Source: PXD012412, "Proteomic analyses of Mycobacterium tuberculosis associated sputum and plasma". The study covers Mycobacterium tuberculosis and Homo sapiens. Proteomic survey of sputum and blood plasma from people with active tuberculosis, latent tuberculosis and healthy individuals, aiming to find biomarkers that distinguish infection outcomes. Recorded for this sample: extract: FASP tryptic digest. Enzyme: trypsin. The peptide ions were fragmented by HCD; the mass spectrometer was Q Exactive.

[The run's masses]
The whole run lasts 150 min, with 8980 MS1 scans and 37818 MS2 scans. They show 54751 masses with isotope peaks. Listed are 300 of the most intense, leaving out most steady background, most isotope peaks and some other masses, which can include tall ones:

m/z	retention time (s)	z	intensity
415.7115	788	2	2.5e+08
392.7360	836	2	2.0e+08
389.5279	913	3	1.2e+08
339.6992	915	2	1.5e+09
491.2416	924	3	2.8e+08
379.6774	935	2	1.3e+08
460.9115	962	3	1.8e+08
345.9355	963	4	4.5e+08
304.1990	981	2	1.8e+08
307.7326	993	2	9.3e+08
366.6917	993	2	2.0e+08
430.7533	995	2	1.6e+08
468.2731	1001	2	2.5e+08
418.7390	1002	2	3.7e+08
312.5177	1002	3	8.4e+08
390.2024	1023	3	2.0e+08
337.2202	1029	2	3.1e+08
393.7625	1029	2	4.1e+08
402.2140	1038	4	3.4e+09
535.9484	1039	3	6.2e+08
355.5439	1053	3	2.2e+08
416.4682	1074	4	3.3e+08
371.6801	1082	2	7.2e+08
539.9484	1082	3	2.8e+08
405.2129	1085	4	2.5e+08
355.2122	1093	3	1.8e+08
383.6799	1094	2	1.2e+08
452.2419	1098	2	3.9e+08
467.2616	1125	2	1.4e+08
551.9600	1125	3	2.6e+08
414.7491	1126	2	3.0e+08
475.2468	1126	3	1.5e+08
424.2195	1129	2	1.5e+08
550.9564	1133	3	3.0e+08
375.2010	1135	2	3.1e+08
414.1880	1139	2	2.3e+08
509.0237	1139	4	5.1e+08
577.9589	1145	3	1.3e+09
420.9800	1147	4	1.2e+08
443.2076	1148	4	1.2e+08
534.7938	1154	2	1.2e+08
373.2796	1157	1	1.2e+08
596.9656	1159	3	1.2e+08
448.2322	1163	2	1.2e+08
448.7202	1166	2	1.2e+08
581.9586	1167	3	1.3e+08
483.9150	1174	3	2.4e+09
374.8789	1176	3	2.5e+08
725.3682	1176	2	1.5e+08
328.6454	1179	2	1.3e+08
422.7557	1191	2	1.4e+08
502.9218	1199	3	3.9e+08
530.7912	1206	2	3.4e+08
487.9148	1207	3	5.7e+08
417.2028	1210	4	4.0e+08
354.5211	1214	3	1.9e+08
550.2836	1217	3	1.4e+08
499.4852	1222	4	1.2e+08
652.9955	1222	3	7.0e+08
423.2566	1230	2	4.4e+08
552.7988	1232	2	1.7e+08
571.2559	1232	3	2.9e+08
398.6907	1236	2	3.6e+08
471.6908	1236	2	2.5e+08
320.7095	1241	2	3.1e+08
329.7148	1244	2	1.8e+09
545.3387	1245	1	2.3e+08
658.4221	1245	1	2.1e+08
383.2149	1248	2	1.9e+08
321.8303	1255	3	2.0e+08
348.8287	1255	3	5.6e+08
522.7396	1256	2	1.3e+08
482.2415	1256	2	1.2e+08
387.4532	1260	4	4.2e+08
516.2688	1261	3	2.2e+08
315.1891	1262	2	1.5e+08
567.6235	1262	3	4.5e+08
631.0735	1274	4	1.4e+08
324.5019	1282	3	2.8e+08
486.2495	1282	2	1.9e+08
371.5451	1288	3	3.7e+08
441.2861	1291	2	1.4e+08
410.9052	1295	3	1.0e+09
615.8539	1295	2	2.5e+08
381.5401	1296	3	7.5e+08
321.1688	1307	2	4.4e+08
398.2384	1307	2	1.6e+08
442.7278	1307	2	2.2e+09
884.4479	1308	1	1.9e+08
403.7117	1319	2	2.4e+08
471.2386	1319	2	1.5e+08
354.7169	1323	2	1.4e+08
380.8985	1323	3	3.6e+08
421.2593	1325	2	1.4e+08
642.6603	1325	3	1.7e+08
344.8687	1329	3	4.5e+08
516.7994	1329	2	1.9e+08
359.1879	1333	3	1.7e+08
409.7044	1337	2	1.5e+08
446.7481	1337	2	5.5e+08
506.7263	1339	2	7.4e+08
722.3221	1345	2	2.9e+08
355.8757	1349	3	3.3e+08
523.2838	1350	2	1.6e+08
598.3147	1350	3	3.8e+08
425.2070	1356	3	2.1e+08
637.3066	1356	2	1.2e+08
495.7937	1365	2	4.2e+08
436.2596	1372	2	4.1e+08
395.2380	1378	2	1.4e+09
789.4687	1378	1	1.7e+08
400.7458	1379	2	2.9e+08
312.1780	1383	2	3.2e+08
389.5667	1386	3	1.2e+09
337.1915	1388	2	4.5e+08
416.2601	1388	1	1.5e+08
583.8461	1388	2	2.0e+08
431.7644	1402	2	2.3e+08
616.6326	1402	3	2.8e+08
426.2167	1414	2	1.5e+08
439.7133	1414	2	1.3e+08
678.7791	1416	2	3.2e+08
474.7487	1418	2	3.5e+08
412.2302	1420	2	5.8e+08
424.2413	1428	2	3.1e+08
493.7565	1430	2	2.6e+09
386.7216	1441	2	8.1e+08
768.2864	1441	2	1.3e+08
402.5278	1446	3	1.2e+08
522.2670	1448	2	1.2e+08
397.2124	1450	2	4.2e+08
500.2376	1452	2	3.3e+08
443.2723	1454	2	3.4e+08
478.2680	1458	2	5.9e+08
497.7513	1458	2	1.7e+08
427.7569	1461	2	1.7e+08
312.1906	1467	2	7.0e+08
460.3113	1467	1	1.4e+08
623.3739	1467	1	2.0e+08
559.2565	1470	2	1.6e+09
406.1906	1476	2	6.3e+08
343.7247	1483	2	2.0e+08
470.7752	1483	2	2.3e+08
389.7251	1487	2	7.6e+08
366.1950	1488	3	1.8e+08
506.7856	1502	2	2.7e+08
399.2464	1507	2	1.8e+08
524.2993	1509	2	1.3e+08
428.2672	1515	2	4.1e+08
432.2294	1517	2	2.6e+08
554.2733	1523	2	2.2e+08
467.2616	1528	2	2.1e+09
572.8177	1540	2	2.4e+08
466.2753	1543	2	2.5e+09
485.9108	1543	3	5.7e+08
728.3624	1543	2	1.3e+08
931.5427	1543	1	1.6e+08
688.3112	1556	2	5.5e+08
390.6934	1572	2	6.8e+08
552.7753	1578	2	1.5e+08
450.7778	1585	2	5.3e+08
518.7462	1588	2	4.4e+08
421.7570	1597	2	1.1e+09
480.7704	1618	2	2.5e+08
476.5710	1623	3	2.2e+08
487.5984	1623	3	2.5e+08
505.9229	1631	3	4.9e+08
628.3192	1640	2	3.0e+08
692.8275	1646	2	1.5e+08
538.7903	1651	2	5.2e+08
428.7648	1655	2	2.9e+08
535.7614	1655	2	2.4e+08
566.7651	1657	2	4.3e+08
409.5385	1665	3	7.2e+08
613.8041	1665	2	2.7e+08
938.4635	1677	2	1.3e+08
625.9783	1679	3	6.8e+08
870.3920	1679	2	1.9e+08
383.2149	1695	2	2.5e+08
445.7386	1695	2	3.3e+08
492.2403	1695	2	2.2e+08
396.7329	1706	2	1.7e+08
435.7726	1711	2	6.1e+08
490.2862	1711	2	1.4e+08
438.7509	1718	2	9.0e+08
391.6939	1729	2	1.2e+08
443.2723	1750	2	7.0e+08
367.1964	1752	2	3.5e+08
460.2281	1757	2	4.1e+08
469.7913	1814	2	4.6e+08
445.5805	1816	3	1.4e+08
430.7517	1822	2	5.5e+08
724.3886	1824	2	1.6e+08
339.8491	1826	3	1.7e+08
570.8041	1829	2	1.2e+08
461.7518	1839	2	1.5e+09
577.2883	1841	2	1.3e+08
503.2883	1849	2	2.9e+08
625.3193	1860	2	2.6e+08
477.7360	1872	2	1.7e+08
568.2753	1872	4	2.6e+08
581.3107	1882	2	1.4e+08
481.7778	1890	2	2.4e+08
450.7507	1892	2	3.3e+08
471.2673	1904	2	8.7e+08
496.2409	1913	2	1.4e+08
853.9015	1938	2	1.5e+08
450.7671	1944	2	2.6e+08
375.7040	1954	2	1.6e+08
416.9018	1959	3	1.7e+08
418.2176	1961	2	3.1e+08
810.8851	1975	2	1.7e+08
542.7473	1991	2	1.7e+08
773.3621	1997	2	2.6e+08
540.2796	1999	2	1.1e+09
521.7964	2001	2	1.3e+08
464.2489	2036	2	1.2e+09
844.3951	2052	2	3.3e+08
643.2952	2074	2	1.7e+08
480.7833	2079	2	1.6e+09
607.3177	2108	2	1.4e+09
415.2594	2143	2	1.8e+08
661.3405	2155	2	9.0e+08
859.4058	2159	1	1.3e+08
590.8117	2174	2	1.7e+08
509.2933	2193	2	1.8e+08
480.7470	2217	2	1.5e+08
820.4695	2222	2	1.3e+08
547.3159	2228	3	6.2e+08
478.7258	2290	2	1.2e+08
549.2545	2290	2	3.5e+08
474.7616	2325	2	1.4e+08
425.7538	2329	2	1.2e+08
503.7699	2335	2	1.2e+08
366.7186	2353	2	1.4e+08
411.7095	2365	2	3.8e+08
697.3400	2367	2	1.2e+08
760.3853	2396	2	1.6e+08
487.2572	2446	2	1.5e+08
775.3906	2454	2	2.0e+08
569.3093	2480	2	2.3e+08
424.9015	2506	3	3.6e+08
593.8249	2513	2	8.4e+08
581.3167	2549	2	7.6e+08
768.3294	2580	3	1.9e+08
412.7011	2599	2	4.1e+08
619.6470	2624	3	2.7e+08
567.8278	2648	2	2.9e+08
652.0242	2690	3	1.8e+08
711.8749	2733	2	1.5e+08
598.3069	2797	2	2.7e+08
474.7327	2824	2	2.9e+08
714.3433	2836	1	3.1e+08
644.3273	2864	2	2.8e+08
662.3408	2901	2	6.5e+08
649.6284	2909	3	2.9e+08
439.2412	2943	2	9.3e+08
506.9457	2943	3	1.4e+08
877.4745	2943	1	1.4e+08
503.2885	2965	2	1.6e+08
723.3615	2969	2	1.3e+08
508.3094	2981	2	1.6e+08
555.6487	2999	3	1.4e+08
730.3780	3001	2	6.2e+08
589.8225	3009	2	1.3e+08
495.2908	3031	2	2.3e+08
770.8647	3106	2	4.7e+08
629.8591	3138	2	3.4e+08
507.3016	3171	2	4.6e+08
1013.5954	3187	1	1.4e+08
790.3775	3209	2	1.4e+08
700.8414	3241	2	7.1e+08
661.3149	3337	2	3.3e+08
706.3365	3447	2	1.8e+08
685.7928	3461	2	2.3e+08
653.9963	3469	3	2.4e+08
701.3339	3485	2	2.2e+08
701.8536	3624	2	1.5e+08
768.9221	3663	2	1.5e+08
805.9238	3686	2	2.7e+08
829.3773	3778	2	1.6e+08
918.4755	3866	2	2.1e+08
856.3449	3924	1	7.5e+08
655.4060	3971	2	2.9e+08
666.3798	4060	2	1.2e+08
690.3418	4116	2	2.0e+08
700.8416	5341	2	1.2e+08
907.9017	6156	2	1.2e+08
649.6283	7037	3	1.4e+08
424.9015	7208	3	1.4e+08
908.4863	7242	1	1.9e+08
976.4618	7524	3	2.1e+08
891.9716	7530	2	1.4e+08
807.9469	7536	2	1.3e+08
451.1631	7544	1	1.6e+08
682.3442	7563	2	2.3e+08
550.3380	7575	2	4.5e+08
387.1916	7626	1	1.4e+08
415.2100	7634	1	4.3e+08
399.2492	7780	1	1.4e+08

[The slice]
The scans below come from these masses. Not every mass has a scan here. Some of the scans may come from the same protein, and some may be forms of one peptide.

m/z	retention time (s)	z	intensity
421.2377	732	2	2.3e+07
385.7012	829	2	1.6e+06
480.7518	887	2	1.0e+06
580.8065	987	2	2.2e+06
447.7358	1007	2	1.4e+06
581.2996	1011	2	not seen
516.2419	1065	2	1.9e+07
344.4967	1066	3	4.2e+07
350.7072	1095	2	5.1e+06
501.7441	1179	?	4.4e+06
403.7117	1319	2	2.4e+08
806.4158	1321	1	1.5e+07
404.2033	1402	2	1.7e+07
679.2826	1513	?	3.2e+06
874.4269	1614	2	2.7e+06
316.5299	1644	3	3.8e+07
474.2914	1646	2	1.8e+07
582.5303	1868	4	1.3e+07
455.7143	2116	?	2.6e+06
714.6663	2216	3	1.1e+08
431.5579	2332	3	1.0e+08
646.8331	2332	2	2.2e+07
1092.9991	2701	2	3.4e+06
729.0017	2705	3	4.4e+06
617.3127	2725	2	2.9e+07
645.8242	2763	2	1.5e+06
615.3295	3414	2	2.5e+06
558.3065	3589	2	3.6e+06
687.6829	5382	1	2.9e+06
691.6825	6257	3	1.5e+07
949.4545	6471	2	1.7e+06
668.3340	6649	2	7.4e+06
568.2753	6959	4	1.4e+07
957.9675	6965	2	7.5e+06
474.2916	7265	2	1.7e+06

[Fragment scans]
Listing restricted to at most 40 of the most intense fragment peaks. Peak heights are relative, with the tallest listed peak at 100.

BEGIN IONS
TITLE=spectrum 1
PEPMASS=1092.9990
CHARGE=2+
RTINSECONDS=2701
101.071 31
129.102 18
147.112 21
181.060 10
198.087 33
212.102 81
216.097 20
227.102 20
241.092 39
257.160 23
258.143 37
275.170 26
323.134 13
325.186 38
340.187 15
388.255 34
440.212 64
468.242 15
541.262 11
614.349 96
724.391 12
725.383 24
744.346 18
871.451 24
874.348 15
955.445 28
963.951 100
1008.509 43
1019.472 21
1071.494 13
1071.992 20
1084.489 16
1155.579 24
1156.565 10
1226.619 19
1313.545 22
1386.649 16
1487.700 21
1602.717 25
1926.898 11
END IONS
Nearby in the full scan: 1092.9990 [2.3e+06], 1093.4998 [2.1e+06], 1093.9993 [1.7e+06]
Assignments: y1+ +K (147.112), y2+ +Q (275.170), y3+ +L (388.255), y5+ +PE (614.349), y7+ +EQ (871.451), y8+ +H (1008.509), y9+ +F (1155.579), y10+ +A (1226.619), y11+ +C[Carbamidomethyl] (1386.649), y12+ +T (1487.700), y12++ (744.346), y13+ +D (1602.717), y16+ +PNL (1926.898), y16++ (963.951), y1-H2O+ (129.102), y2-H2O+ (257.160), y2-NH3+ (258.143), y6-H2O+ (724.391), y6-NH3+ (725.383), y16-NH3++ (955.445), y17-NH3++ (1019.472), b2-H2O+ (241.092), precursor-NH3++ (1084.489), internal-PN (212.102), internal-PE (227.102), internal-PNL (325.186), internal-PEL (340.187), internal-PNLD (440.212), internal-QPEL (468.242), internal-PNLDT (541.262), Imm-Q (101.071)
Assignment: [Carbamyl]-SQPNLDTC[Carbamidomethyl]AFHEQPELQK (90%)
Source protein: Cystatin-SN (CST1, P01037) (or a close relative)

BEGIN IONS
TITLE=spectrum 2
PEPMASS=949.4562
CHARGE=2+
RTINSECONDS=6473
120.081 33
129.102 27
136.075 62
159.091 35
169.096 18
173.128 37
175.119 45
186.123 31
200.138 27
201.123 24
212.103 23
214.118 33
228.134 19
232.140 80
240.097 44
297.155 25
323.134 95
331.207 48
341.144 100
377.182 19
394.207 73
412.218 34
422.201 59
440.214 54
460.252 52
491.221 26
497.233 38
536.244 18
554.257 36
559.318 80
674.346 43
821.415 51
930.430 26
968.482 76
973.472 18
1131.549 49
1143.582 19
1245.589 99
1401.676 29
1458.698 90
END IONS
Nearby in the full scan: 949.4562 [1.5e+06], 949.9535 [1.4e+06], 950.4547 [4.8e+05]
Assignments: y1+ +R (175.119), y2+ +G (232.140), y3+ +V (331.207), y4+ +E (460.252), y5+ +V (559.318), y6+ +D (674.346), y7+ +F (821.415), y8+ +F (968.482), y9+ +Y (1131.549), y10+ +N (1245.589), y12+ +GV (1401.676), y13+ +G (1458.698), b2+ +[Gln->pyro-Glu]-QQ (240.097), b3+ +T (341.144), b4+ +V (440.214), b5+ +G (497.233), b6+ +G (554.257), b9+ +VNY (930.430), b3-H2O+ (323.134), b4-H2O+ (422.201), b6-H2O+ (536.244), a2+ (212.103), a4+ (412.218), internal-TV-CO (173.128), internal-VN-CO (186.123), internal-TV (201.123), internal-VN (214.118), internal-VNY (377.182), Imm-F (120.081), Imm-Y (136.075)
Assignment: [Gln->pyro-Glu]-QQTVGGVNYFFDVEVGR (99%)
Source protein: Cystatin-SN (CST1, P01037)

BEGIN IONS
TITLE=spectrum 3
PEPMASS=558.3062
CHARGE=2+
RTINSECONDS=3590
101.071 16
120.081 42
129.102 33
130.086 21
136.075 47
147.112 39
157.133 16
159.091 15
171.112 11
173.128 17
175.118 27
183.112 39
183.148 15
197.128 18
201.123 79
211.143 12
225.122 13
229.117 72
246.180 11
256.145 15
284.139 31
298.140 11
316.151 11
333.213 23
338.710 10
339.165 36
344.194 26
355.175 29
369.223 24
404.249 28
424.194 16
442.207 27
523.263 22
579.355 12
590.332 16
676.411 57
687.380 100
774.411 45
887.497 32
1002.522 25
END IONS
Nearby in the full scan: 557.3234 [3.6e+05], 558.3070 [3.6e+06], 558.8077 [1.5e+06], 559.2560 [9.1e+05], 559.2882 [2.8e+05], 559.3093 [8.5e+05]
Assignments: y1+ +K (147.112), y2+ +V (246.180), y3+ +S (333.213), y4+ +A (404.249), y5+ +W (590.332), y6+ +P (687.380), y6++ (344.194), y7+ +S (774.411), y8+ +L (887.497), y9+ +D (1002.522), b2+ +LD (229.117), y1-H2O+ (129.102), y1-NH3+ (130.086), a2+ (201.123), internal-PW-CO (256.145), internal-PW (284.139), internal-DLS-H2O (298.140), internal-DLS (316.151), internal-PWA (355.175), internal-SPWA (442.207), Imm-W (159.091)
Assignment: LDLSPWASVK (99%)
Source protein: Lactoperoxidase (LPO, P22079)

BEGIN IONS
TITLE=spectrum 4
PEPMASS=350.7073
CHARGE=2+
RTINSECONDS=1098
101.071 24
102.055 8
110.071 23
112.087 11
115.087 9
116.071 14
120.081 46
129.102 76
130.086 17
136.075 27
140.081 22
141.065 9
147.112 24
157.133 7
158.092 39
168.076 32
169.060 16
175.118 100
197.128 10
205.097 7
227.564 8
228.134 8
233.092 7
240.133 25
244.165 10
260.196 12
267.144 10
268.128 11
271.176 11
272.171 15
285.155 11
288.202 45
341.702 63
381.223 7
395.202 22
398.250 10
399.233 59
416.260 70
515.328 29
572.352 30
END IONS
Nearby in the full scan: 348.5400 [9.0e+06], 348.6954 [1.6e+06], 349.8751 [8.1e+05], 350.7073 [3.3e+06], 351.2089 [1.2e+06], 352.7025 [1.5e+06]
Assignments: y1+ +R (175.118), y4+ +ALG (416.260), y5+ +V (515.328), b3+ +[Carbamyl]-AAV (285.155), y4-H2O+ (398.250), y4-NH3+ (399.233), b2-H2O+ (168.076), b3-H2O+ (267.144), a2+ (158.092), precursor-H2O++ (341.702), Imm-R-NH3 (112.087)
Assignment: [Carbamyl]-AAVALGR (75%); [Carbamyl]-AAVAGLR (10%)
Source protein: Histone-lysine N-methyltransferase 2A (KMT2A, Q03164) (or a close relative), if the peptide is right

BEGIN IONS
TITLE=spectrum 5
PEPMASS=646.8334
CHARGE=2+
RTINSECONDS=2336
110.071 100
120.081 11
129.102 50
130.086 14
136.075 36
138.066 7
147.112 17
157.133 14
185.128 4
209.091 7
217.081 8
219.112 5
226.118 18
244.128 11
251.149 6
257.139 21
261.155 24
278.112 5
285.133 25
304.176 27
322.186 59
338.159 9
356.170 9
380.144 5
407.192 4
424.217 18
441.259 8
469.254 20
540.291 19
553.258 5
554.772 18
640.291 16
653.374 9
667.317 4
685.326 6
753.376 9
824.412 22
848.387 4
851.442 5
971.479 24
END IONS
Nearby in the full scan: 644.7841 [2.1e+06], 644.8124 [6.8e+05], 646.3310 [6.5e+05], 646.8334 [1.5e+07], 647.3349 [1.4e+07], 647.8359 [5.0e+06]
Assignments: y1+ +K (147.112), y2+ +N (261.155), y3+ +Y (424.217), y4+ +E (553.258), y5+ +S (640.291), y6+ +I (753.376), y7+ +A (824.412), y8+ +F (971.479), y9++ +H (554.772), b2+ +AL (185.128), b3+ +H (322.186), b4+ +F (469.254), b5+ +A (540.291), b6+ +I (653.374), y1-H2O+ (129.102), y1-NH3+ (130.086), y2-NH3+ (244.128), y3-NH3+ (407.192), b3-H2O+ (304.176), b8-H2O+ (851.442), a2+ (157.133), a4+ (441.259), internal-SE (217.081), internal-FA (219.112), internal-LH (251.149), internal-HF-CO (257.139), internal-YN (278.112), internal-HF (285.133), internal-HFA (356.170), internal-SEY (380.144), Imm-H (110.071), Imm-F (120.081), Imm-Y (136.075)
Assignment: ALHFAISEYNK (99%)
Source protein: Cystatin-SN (CST1, P01037) (or a close relative)

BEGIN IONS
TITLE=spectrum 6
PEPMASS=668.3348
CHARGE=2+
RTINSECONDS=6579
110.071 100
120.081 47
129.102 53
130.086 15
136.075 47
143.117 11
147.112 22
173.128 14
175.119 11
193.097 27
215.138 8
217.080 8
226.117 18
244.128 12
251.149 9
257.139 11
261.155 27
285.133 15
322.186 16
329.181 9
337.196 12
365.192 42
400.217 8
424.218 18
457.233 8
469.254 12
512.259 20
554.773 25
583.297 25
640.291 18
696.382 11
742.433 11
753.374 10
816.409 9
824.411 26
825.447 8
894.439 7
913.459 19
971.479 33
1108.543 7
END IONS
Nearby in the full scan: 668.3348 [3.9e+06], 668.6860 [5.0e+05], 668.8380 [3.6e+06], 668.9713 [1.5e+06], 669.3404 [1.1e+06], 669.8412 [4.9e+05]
Relative to scan 5, this peptide measures about 43.00 Da heavier. Recurring here: that scan's y1+, y2+, y3+, y5+, y6+, y7+, y8+ and y9++. Shifted by that mass: scan 5's b3+ to 365.192, b4+ to 512.259, b5+ to 583.297, b6+ to 696.382.
Assignments: y1+ +K (147.112), y2+ +N (261.155), y3+ +Y (424.218), y5+ +SE (640.291), y6+ +I (753.374), y7+ +A (824.411), y8+ +F (971.479), y9+ +H (1108.543), y9++ (554.773), b3+ +[Carbamyl]-ALH (365.192), b4+ +F (512.259), b5+ +A (583.297), b6+ +I (696.382), y1-H2O+ (129.102), y1-NH3+ (130.086), y2-NH3+ (244.128), b8-H2O+ (894.439), a3+ (337.196), internal-SE (217.080), internal-LH (251.149), internal-HF-CO (257.139), internal-HF (285.133), internal-LHFA (469.254), Imm-H (110.071), Imm-F (120.081), Imm-Y (136.075)
Assignment: [Carbamyl]-ALHFAISEYNK (85%)
Source protein: Cystatin-SN (CST1, P01037) (or a close relative)

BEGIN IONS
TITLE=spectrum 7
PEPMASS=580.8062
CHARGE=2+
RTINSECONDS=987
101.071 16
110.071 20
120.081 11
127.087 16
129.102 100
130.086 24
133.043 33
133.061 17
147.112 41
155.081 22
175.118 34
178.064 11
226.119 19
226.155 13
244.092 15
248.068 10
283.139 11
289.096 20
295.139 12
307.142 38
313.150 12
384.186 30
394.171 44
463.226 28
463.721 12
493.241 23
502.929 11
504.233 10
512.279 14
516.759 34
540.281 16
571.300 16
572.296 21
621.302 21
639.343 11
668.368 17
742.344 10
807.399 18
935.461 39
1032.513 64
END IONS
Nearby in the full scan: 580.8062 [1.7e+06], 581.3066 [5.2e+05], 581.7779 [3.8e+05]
Assignments: y1+ +K (147.112), y2+ +C[Carbamidomethyl] (307.142), y3+ +S (394.171), y4+ +V (493.241), b2+ +QP (226.119), b3+ +G (283.139), b6+ +ASV (540.281), b7+ +K (668.368), y1-H2O+ (129.102), y1-NH3+ (130.086), a1+ (101.071), a6+ (512.279), precursor-NH3++ (572.296), internal-PGAS (313.150), Imm-C(cam) (133.043)
Assignment: QPGASVKVSC[Carbamidomethyl]K (98%)
Source protein: Probable non-functional immunoglobulin heavy variable 7-81 (IGHV7-81, A0A0B4J1V7)

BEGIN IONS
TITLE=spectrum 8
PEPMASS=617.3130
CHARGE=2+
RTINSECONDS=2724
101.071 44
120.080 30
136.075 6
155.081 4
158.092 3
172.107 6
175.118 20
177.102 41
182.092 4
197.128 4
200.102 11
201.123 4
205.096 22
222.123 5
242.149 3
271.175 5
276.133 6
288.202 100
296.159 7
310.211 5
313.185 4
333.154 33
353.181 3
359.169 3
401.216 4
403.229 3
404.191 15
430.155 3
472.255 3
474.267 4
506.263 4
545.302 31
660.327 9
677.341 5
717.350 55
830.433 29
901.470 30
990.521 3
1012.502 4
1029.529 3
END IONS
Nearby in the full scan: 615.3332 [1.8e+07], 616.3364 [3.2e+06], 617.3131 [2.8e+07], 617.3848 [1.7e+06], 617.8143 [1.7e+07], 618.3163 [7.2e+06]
Assignments: y1+ +R (175.118), y2+ +I (288.202), y3+ +D (403.229), y4+ +A (474.267), y5+ +A (545.302), y6+ +D (660.327), y7+ +G (717.350), y8+ +L (830.433), y9+ +A (901.470), y10+ +Q (1029.529), b2+ +GF (205.096), b3+ +Q (333.154), b4+ +A (404.191), y1-NH3+ (158.092), y2-NH3+ (271.175), y10-NH3+ (1012.502), y10-H2O++ (506.263), a2+ (177.102), internal-QA-CO (172.107), internal-QA (200.102), internal-ALG (242.149), internal-FQ (276.133), internal-QAL (313.185), Imm-Q (101.071), Imm-F (120.080)
Assignment: GFQALGDAADIR (99%)
Source protein: Metalloproteinase inhibitor 1 (TIMP1, P01033)

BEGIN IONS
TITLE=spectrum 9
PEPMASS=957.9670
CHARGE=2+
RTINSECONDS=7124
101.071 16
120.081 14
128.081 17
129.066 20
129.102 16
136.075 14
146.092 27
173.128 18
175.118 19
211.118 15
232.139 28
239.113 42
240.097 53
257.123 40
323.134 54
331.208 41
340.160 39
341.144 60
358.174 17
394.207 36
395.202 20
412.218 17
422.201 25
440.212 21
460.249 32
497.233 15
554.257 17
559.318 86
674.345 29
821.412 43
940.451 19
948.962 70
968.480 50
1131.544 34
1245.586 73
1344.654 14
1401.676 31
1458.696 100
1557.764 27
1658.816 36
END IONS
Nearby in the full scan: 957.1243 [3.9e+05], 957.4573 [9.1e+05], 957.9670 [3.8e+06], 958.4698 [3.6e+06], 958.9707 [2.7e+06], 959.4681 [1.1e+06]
Relative to scan 2, the neutral mass is about 17.02 Da heavier. The peaks in common include scan 2's y5+, y6+, y7+, y8+, y9+, y10+, y12+ and y13+. Shifted by that mass: scan 2's b2+ to 257.123, b3+ to 358.174.
Assignments: y1+ +R (175.118), y2+ +G (232.139), y3+ +V (331.208), y4+ +E (460.249), y5+ +V (559.318), y6+ +D (674.345), y7+ +F (821.412), y8+ +F (968.480), y9+ +Y (1131.544), y10+ +N (1245.586), y11+ +V (1344.654), y12+ +G (1401.676), y13+ +G (1458.696), y14+ +V (1557.764), y15+ +T (1658.816), b2+ +QQ (257.123), b3+ +T (358.174), b2-H2O+ (239.113), b2-NH3+ (240.097), b3-H2O+ (340.160), b3-NH3+ (341.144), b4-NH3+ (440.212), b5-NH3+ (497.233), b6-NH3+ (554.257), a1+ (101.071), precursor-H2O++ (948.962), Imm-F (120.081), Imm-Y (136.075)
Assignment: QQTVGGVNYFFDVEVGR (99%)
Source protein: Cystatin-SN (CST1, P01037)

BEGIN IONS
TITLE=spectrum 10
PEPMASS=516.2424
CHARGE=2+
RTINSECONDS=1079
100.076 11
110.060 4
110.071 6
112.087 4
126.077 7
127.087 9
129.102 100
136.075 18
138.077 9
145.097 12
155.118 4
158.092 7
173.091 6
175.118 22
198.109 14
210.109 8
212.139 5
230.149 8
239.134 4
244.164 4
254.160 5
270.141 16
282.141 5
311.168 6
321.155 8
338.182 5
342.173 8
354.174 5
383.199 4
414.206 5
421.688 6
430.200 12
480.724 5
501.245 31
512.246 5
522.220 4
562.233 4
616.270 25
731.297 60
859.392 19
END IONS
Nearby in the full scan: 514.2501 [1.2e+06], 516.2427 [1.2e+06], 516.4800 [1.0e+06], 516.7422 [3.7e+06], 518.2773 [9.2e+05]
Assignments: y1+ +R (175.118), y2+ +Y (338.182), y3+ +Y (501.245), y4+ +D (616.270), y5+ +D (731.297), y6+ +K (859.392), y6++ (430.200), y7++ +T (480.724), b2+ +AT (173.091), y1-NH3+ (158.092), y2-NH3+ (321.155), y6-NH3++ (421.688), a2+ (145.097), internal-TK-H2O (212.139), internal-TK (230.149), internal-KDDY (522.220), Imm-R-NH3 (112.087), Imm-Y (136.075)
Assignment: ATKDDYYR (99%)
Source protein: Cystatin-SN (CST1, P01037)

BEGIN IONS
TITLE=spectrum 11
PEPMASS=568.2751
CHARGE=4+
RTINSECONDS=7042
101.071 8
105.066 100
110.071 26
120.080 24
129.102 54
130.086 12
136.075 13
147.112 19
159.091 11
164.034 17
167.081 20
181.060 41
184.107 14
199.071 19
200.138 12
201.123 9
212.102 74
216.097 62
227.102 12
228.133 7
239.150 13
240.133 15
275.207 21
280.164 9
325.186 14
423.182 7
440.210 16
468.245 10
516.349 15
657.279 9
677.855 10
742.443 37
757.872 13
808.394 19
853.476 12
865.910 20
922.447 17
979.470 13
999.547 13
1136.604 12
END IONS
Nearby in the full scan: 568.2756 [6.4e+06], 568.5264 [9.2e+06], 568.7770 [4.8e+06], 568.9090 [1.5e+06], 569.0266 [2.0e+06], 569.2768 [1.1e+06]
Assignments: y1+ +K (147.112), y2+ +K (275.207), y4+ +LQ (516.349), y6+ +PE (742.443), y8+ +EQ (999.547), y9+ +H (1136.604), y11++ +AF (677.855), y12++ +C[Carbamidomethyl] (757.872), y13++ +T (808.394), y14++ +D (865.910), y15++ +L (922.447), y16++ +N (979.470), b2+ +SQ (216.097), y1-H2O+ (129.102), y1-NH3+ (130.086), y7-NH3+ (853.476), b2-NH3+ (199.071), internal-PN-CO (184.107), internal-NL-CO (200.138), internal-PN (212.102), internal-PE (227.102), internal-NL (228.133), internal-PNL (325.186), internal-PNLD (440.210), internal-QPEL (468.245), Imm-Q (101.071), Imm-H (110.071), Imm-F (120.080)
Assignment: SQPNLDTC[Carbamidomethyl]AFHEQPELQKK (99%)
Source protein: Cystatin-SN (CST1, P01037) (or a close relative)

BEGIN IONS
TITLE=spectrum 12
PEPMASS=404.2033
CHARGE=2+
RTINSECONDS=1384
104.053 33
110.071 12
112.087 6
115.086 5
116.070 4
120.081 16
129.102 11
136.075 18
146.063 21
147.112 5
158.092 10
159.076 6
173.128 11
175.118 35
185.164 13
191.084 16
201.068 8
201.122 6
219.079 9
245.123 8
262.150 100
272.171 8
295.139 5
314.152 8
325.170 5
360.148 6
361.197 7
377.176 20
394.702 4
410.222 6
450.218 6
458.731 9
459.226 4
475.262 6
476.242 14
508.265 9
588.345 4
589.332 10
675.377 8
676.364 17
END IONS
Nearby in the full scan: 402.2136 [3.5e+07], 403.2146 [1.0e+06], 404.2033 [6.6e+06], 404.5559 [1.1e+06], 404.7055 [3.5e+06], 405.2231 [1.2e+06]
Assignments: y1+ +R (175.118), y2+ +S (262.150), y3+ +N[Deamidated] (377.176), y4+ +V (476.242), y5+ +L (589.332), y6+ +S (676.364), b2+ +MS (219.079), y1-NH3+ (158.092), y2-NH3+ (245.123), y3-NH3+ (360.148), b2-H2O+ (201.068), b3-H2O+ (314.152), a2+ (191.084), internal-SL-CO (173.128), internal-SL (201.122), Imm-M (104.053), Imm-R-NH3 (112.087)
Assignment: MSLVN[Deamidated]SR (99%)
Source protein: Cystatin-S (CST4, P01036) (or a close relative)

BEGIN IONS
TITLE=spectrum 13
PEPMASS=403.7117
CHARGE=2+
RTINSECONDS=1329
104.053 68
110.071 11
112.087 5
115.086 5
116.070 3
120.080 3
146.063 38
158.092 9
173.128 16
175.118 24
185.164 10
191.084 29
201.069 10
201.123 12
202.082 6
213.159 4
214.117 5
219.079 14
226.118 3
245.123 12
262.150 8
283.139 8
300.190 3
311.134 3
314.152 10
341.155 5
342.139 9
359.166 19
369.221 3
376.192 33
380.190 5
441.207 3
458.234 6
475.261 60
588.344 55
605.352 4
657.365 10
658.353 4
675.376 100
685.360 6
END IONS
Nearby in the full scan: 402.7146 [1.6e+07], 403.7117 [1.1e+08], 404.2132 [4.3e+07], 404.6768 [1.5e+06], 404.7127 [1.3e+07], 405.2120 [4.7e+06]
Relative to scan 12, this peptide measures about 0.98 Da lighter. Recurring here: that scan's b2+, y1+ and y2+. Shifted by that mass: scan 12's y3+ to 376.192, y4+ to 475.261, y5+ to 588.344, y6+ to 675.376.
Assignments: y1+ +R (175.118), y2+ +S (262.150), y3+ +N (376.192), y4+ +V (475.261), y5+ +L (588.344), y6+ +S (675.376), b2+ +MS (219.079), y1-NH3+ (158.092), y2-NH3+ (245.123), y3-NH3+ (359.166), y4-NH3+ (458.234), y6-H2O+ (657.365), y6-NH3+ (658.353), b2-H2O+ (201.069), b3-H2O+ (314.152), a2+ (191.084), internal-SL-CO (173.128), internal-LV-CO (185.164), internal-SL (201.123), internal-NS (202.082), internal-LV (213.159), internal-VN (214.117), internal-SLV (300.190), Imm-M (104.053), Imm-R-NH3 (112.087)
Assignment: MSLVNSR (99%)
Source protein: Cystatin-S (CST4, P01036) (or a close relative)

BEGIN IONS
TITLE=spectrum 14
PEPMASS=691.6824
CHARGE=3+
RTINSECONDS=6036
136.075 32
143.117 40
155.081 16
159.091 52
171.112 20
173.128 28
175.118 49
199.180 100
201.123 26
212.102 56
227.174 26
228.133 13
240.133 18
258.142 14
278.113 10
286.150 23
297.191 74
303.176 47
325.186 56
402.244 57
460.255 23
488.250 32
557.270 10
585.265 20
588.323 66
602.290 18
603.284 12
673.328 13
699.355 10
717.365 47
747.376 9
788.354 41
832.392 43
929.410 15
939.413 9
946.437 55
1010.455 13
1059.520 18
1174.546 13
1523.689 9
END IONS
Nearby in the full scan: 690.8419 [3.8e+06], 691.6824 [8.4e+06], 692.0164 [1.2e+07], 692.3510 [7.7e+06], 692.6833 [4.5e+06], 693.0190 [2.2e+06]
Assignments: y1+ +R (175.118), y2+ +Q (303.176), y3+ +V (402.244), y4+ +W (588.323), y5+ +E (717.365), y6+ +D (832.392), y7+ +N (946.437), y8+ +L (1059.520), y9+ +D (1174.546), b2+ +II (227.174), y2-NH3+ (286.150), y5-H2O+ (699.355), y7-NH3+ (929.410), a2+ (199.180), internal-GI-CO (143.117), internal-PG (155.081), internal-GI (171.112), internal-PGG (212.102), internal-LN (228.133), internal-YN (278.113), internal-IPGG (325.186), internal-PGGIY (488.250), internal-PGGIYN (602.290), Imm-Y (136.075), Imm-W (159.091)
Assignment: IIPGGIYNADLNDEWVQR (99%)
Source protein: Cystatin-SN (CST1, P01037)

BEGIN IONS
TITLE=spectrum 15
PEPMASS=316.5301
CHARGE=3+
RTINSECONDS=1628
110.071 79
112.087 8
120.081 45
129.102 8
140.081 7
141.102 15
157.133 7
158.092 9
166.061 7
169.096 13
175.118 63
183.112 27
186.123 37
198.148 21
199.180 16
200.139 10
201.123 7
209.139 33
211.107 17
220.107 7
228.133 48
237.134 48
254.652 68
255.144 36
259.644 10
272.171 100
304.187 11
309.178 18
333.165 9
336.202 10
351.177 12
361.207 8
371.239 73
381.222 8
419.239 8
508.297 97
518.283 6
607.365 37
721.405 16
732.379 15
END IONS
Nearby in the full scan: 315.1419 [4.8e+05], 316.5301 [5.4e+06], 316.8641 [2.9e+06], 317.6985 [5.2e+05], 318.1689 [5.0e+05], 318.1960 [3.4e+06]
Assignments: y1+ +R (175.118), y2+ +P (272.171), y3+ +V (371.239), y3++ (186.123), y4+ +H (508.297), y4++ (254.652), y5+ +V (607.365), y5++ (304.187), y6+ +N (721.405), y6++ (361.207), y1-NH3+ (158.092), y2-NH3+ (255.144), a2+ (199.180), internal-LN-CO (200.139), internal-VH-CO (209.139), internal-LN (228.133), internal-VH (237.134), internal-VHV (336.202), internal-NVH (351.177), Imm-H (110.071), Imm-R-NH3 (112.087)
Assignment: ILNVHVPR (99%)
Source protein: BPI fold-containing family B member 2 (BPIFB2, Q8N4F0)

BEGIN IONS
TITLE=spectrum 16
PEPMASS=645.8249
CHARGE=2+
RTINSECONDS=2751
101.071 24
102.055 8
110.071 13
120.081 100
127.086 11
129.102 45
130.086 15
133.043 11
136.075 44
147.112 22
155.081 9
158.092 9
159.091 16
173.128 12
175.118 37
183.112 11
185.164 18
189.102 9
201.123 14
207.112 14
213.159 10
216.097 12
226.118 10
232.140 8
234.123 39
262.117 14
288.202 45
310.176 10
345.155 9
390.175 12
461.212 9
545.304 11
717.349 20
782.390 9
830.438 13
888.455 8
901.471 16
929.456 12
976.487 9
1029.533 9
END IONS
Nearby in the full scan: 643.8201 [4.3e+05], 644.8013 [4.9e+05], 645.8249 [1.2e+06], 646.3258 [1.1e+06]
Against scan 8, this peptide measures about 57.02 Da heavier. Shared peaks include scan 8's y1+, y2+, y5+, y7+, y8+, y9+ and y10+. Shifted by that mass: that scan's b2+ to 262.117, b3+ to 390.175, b4+ to 461.212.
Assignments: y1+ +R (175.118), y2+ +I (288.202), y5+ +AAD (545.304), y7+ +GD (717.349), y8+ +L (830.438), y9+ +A (901.471), y10+ +Q (1029.533), b2+ +[Carbamidomethyl]-GF (262.117), b3+ +Q (390.175), b4+ +A (461.212), y1-NH3+ (158.092), a2+ (234.123), Imm-Q (101.071), Imm-F (120.081)
Assignment: [Carbamidomethyl]-GFQALGDAADIR (65%)
Source protein: Metalloproteinase inhibitor 1 (TIMP1, P01033), if the peptide is right

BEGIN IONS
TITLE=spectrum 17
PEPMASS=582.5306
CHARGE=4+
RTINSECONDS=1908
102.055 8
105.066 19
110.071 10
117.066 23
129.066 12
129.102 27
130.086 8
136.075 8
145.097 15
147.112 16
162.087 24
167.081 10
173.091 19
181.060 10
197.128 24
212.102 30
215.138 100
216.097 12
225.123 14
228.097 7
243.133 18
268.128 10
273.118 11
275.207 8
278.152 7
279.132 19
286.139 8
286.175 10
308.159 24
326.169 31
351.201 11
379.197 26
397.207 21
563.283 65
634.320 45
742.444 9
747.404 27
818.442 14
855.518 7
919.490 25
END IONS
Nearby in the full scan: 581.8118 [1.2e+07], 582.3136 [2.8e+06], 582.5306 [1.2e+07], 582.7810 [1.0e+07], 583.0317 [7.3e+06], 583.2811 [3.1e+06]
Assignments: y1+ +K (147.112), y2+ +K (275.207), y6+ (742.444), b2+ +[Carbamidomethyl]-SQ (273.118), y1-H2O+ (129.102), y1-NH3+ (130.086), a1+ (117.066), Imm-E (102.055), Imm-H (110.071)
Assignment: [Carbamidomethyl]-SQPNLDTC[Carbamidomethyl]AFHEQPELQKK (15%); SQPNLDTC[Carbamidomethyl]AFH[Carbamidomethyl]EQPELQKK (15%)
Source protein: Cystatin-SN (CST1, P01037) (or a close relative), if the peptide is right

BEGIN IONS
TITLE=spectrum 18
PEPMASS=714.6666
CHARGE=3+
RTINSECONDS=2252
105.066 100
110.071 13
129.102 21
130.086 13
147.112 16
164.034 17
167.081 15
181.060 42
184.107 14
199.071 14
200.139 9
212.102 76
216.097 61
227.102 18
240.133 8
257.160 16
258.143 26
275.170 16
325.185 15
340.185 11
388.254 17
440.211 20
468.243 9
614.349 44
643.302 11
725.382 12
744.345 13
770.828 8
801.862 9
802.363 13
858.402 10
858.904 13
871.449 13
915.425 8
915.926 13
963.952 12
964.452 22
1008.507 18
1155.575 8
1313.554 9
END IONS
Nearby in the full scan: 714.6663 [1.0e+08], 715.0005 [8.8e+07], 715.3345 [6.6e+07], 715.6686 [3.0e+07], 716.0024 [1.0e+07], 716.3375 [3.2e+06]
Compared with scan 1, the neutral mass is about 43.01 Da lighter. Shared peaks include that scan's y2+, y3+, y5+, y7+, y8+, y9+, y12++ and y16++.
Assignments: y1+ +K (147.112), y2+ +Q (275.170), y3+ +L (388.254), y5+ +PE (614.349), y7+ +EQ (871.449), y8+ +H (1008.507), y9+ +F (1155.575), y12++ +TC[Carbamidomethyl]A (744.345), y13++ +D (801.862), y14++ +L (858.402), y15++ +N (915.425), y16++ +P (963.952), b2+ +SQ (216.097), y1-H2O+ (129.102), y1-NH3+ (130.086), y2-H2O+ (257.160), y2-NH3+ (258.143), y6-NH3+ (725.382), b2-NH3+ (199.071), internal-PN-CO (184.107), internal-PN (212.102), internal-PE (227.102), internal-PNL (325.185), internal-PEL (340.185), internal-PNLD (440.211), internal-QPEL (468.243), Imm-H (110.071), y13++ 13C (802.363), y14++ 13C (858.904), y15++ 13C (915.926), y16++ 13C (964.452)
Assignment: SQPNLDTC[Carbamidomethyl]AFHEQPELQK (99%)
Source protein: Cystatin-SN (CST1, P01037) (or a close relative)

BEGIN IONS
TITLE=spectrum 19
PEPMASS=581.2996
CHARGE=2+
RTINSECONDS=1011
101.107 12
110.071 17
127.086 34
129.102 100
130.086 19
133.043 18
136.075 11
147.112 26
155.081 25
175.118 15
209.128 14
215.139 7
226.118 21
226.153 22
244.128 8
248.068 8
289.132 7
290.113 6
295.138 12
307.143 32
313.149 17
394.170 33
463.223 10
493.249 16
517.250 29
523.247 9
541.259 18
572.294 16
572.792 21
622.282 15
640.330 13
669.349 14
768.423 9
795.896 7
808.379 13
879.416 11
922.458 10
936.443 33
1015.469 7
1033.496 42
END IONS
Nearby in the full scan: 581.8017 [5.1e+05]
Against scan 7, this peptide measures about 0.99 Da heavier. Shared peaks include scan 7's y1+, y2+, y3+ and y4+. Shifted by that mass: that scan's b6+ to 541.259, b7+ to 669.349.
Assignments: y1+ +K (147.112), y2+ +C[Carbamidomethyl] (307.143), y3+ +S (394.170), y4+ +V (493.249), b6+ (541.259), b7+ +K (669.349), b8+ +V (768.423), b10+ +SC[Carbamidomethyl] (1015.469), y1-H2O+ (129.102), y1-NH3+ (130.086), y2-H2O+ (289.132), y2-NH3+ (290.113), b6-H2O+ (523.247), precursor-H2O++ (572.294), precursor-NH3++ (572.792), internal-PGA (226.118), internal-PGAS (313.149), Imm-K (101.107), Imm-C(cam) (133.043)
Assignment: Q[Deamidated]PGASVKVSC[Carbamidomethyl]K (65%)
Source protein: Probable non-functional immunoglobulin heavy variable 7-81 (IGHV7-81, A0A0B4J1V7), if the peptide is right

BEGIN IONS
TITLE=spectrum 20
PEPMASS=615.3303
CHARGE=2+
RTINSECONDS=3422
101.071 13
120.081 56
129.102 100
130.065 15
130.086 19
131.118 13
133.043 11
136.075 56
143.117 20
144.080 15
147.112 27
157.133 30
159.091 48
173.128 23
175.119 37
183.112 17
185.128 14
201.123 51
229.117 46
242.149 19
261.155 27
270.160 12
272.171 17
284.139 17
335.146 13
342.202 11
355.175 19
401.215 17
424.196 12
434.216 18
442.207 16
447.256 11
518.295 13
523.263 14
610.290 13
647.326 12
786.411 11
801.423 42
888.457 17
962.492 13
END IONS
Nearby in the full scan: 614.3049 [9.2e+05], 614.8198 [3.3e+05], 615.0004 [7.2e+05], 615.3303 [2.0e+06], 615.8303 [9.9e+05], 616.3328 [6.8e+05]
Compared with scan 3, this peptide measures about 114.05 Da heavier. Recurring here: scan 3's b2+. Shifted by that mass, divided by the ion's charge: that scan's y1+ to 261.155 (y2+ here), y3+ to 447.256 (y4+ here), y4+ to 518.295 (y5+ here), y6+ to 801.423 (y7+ here), y6++ to 401.215 (y7++ here).
Assignments: y2+ +KN (261.155), y4+ +SV (447.256), y5+ +A (518.295), y7+ +PW (801.423), y7++ (401.215), y8+ +S (888.457), b2+ +LD (229.117), b3+ +L (342.202), a2+ (201.123), internal-PWA (355.175), internal-SPWA (442.207), Imm-W (159.091)
Assignment: LDLSPWASVKN (99%)
Source protein: Lactoperoxidase (LPO, P22079)

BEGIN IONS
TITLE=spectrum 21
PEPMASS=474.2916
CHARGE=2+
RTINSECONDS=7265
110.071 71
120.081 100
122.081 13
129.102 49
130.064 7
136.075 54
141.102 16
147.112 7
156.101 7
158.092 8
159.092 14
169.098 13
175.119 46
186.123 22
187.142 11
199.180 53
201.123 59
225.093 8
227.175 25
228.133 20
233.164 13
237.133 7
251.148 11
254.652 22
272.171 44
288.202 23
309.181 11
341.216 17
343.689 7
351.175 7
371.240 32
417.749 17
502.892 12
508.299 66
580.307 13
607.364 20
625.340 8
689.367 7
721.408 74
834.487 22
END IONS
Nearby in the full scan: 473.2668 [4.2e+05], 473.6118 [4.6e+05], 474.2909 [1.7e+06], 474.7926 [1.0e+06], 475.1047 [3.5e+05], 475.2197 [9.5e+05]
Same neutral mass as scan 15, at another charge, but 94 min later. Shared peaks include that scan's y1+, y2+, y3+, y4+, y4++, y5+ and y6+.
Assignments: y1+ +R (175.119), y2+ +P (272.171), y3+ +V (371.240), y4+ +H (508.299), y4++ (254.652), y5+ +V (607.364), y6+ +N (721.408), y7+ +L (834.487), y7++ (417.749), b2+ +IL (227.175), b3+ +N (341.216), y1-NH3+ (158.092), a2+ (199.180), internal-LN (228.133), internal-VH (237.133), internal-NVH (351.175), Imm-H (110.071)
Assignment: ILNVHVPR (99%)
Source protein: BPI fold-containing family B member 2 (BPIFB2, Q8N4F0)

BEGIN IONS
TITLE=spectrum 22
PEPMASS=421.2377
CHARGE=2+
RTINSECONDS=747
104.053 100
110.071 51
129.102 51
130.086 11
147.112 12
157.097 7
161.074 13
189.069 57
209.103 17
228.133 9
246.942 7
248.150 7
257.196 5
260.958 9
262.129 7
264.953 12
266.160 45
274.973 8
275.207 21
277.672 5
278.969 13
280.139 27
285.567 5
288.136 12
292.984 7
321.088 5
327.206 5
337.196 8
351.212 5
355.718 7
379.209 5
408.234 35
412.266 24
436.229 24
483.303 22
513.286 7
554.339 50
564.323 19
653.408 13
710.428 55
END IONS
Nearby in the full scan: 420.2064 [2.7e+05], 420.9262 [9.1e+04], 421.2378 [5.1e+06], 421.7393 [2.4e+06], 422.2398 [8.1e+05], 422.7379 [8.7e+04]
Assignments: y1+ +K (147.112), y2+ +K (275.207), y3+ +H (412.266), y4+ +A (483.303), y5+ +A (554.339), y5++ (277.672), y6+ +V (653.408), y6++ (327.206), y7+ +G (710.428), y7++ (355.718), b2+ +MG (189.069), b3+ +V (288.136), y1-H2O+ (129.102), y1-NH3+ (130.086), y2-H2O+ (257.196), a2+ (161.074), internal-GV (157.097), internal-AH (209.103), internal-GVA (228.133), internal-HK (266.160), internal-AAH (280.139), internal-AHK (337.196), internal-VAAH (379.209), internal-AAHK (408.234), Imm-M (104.053), Imm-H (110.071)
Assignment: MGVAAHKK (99%)
Source protein: Protein S100-A8 (S100A8, P05109)

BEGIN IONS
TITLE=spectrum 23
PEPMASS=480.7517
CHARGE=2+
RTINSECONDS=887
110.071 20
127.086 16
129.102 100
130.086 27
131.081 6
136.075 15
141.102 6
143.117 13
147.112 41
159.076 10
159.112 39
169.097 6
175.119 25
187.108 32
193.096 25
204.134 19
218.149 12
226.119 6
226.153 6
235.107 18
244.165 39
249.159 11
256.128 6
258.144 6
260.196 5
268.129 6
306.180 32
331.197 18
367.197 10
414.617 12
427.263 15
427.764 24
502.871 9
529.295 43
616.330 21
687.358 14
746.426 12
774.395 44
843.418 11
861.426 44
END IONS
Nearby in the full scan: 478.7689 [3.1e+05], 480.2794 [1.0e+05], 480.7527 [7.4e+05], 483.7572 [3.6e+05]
Assignments: y1+ +K (147.112), y2+ +P (244.165), y3+ +S (331.197), y5+ +PT (529.295), y6+ +S (616.330), y7+ +A (687.358), y8+ +S (774.395), y9+ +S (861.426), b2+ +VS (187.108), y1-H2O+ (129.102), y1-NH3+ (130.086), y2-H2O+ (226.153), y9-H2O+ (843.418), b2-H2O+ (169.097), b3-H2O+ (256.128), a2+ (159.112), internal-SA-CO (131.081), internal-SA (159.076)
Assignment: VSSASPTSPK (99%)
Source protein: Immunoglobulin alpha-2 heavy chain (P0DOX2)

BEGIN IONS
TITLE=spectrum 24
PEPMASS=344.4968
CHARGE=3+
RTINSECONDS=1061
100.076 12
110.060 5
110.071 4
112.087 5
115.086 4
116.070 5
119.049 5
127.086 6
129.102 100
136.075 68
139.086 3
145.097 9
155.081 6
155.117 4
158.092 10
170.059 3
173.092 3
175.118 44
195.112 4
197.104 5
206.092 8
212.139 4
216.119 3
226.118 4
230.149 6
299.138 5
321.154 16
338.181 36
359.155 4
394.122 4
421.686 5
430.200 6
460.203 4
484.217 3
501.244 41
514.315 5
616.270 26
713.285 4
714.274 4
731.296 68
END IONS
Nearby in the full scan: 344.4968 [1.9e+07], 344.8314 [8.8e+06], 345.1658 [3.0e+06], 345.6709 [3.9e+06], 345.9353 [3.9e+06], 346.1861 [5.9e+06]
Same neutral mass as scan 10, in a different charge state and at about the same time. Shared peaks include that scan's b2+, y1+, y2+, y3+, y4+, y5+ and y6++.
Assignments: y1+ +R (175.118), y2+ +Y (338.181), y3+ +Y (501.244), y4+ +D (616.270), y5+ +D (731.296), y6++ +K (430.200), b2+ +AT (173.092), y1-NH3+ (158.092), y2-NH3+ (321.154), y3-NH3+ (484.217), y5-H2O+ (713.285), y5-NH3+ (714.274), y6-NH3++ (421.686), b2-H2O+ (155.081), a2+ (145.097), internal-TK-H2O (212.139), internal-TK (230.149), internal-KDD (359.155), internal-DDY (394.122), internal-TKDD (460.203), Imm-R-NH3 (112.087), Imm-Y (136.075)
Assignment: ATKDDYYR (99%)
Source protein: Cystatin-SN (CST1, P01037)

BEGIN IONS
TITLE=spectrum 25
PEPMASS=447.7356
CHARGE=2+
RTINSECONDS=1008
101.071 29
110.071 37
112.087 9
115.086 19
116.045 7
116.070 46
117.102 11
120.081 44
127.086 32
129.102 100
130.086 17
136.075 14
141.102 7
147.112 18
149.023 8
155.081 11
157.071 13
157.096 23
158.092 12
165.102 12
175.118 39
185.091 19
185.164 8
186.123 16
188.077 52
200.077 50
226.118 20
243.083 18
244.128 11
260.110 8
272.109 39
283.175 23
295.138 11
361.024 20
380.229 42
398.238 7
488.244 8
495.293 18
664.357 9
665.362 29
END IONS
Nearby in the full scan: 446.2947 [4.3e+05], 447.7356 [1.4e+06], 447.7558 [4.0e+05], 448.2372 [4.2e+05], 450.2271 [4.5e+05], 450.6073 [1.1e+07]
Assignments: y1+ +K (147.112), y4+ +PGP (398.238), y5+ +P (495.293), y1-H2O+ (129.102), y1-NH3+ (130.086), y3-H2O+ (283.175), y4-H2O+ (380.229), a2+ (101.071)
Assignment: AGVDGPPGPK (80%)
Source protein: Collagen alpha-1(XI) chain (COL11A1, P12107), if the peptide is right

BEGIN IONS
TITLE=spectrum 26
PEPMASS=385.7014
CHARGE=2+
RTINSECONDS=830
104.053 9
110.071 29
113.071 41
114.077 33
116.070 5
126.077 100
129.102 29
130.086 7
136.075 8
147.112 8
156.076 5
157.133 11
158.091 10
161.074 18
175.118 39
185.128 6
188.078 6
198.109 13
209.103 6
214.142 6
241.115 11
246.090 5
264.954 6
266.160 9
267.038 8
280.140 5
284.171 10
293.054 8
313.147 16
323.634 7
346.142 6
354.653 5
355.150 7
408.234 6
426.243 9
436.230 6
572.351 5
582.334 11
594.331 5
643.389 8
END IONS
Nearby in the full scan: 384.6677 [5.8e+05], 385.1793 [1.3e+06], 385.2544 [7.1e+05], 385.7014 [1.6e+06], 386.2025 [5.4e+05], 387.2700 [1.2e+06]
Assignments: y1+ +K (147.112), y2+ +H (284.171), y4+ +AA (426.243), y6+ +GV (582.334), b2+ +[Carbamidomethyl]-MG (246.090), y1-H2O+ (129.102), y1-NH3+ (130.086), y2-H2O+ (266.160), y4-H2O+ (408.234), a1+ (161.074), Imm-M (104.053), Imm-H (110.071)
Assignment: [Carbamidomethyl]-MGVAAHK (65%); M[Carbamidomethyl]GVAAHK (10%)
Source protein: Protein S100-A8 (S100A8, P05109), if the peptide is right

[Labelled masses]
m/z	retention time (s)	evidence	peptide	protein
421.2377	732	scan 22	MGVAAHKK	S100A8
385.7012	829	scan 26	[Carbamidomethyl]-MGVAAHK (uncertain)	S100A8, if the peptide is right
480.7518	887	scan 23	VSSASPTSPK	Immunoglobulin alpha-2 heavy chain (P0DOX2)
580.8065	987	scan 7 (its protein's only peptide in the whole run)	QPGASVKVSC[Carbamidomethyl]K	IGHV7-81 (rests on one peptide)
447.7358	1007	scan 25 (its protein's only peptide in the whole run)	AGVDGPPGPK (uncertain)	COL11A1, if the peptide is right (rests on one peptide)
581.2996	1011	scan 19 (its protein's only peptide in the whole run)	Q[Deamidated]PGASVKVSC[Carbamidomethyl]K (uncertain)	IGHV7-81, if the peptide is right (rests on one peptide)
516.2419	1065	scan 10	ATKDDYYR	CST1
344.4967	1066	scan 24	ATKDDYYR	CST1
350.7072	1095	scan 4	[Carbamyl]-AAVALGR (uncertain)	KMT2A (or a close relative), if the peptide is right
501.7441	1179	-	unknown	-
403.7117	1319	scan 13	MSLVNSR	CST4 (or a close relative)
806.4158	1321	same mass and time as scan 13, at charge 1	MSLVNSR	CST4 (or a close relative)
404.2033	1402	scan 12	MSLVN[Deamidated]SR	CST4 (or a close relative)
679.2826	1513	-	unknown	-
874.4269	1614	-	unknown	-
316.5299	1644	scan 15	ILNVHVPR	BPIFB2
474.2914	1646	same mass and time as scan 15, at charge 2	ILNVHVPR	BPIFB2
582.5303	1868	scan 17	[Carbamidomethyl]-SQPNLDTC[Carbamidomethyl]AFHEQPELQKK (only a guess)	CST1 (or a close relative), if the peptide is right
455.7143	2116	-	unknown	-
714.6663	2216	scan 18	SQPNLDTC[Carbamidomethyl]AFHEQPELQK	CST1 (or a close relative)
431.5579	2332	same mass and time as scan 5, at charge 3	ALHFAISEYNK	CST1 (or a close relative)
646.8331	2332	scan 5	ALHFAISEYNK	CST1 (or a close relative)
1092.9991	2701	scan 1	[Carbamyl]-SQPNLDTC[Carbamidomethyl]AFHEQPELQK	CST1 (or a close relative)
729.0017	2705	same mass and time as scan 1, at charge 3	[Carbamyl]-SQPNLDTC[Carbamidomethyl]AFHEQPELQK	CST1 (or a close relative)
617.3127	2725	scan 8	GFQALGDAADIR	TIMP1
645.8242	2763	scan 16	[Carbamidomethyl]-GFQALGDAADIR (uncertain)	TIMP1, if the peptide is right
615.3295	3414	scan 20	LDLSPWASVKN	LPO
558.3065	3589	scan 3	LDLSPWASVK	LPO
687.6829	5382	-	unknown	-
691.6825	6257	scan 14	IIPGGIYNADLNDEWVQR	CST1
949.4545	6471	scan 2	[Gln->pyro-Glu]-QQTVGGVNYFFDVEVGR	CST1
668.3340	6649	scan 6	[Carbamyl]-ALHFAISEYNK	CST1 (or a close relative)
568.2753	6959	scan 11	SQPNLDTC[Carbamidomethyl]AFHEQPELQKK	CST1 (or a close relative)
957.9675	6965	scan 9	QQTVGGVNYFFDVEVGR	CST1
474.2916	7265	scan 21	ILNVHVPR	BPIFB2

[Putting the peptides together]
- Scans 1, 2, 5, 6, 9, 10, 11, 14, 18 and 24: 6 peptides of Cystatin-SN (CST1, P01037). These scans cover residues 29-65, 75-91 and 97-115 of its 141 residues. 3 of the peptides could also come from a close relative. Scan 17 may belong here too.
- Scans 3 and 20: 2 peptides of Lactoperoxidase (LPO, P22079). These scans cover residues 702-712 of its 712 residues.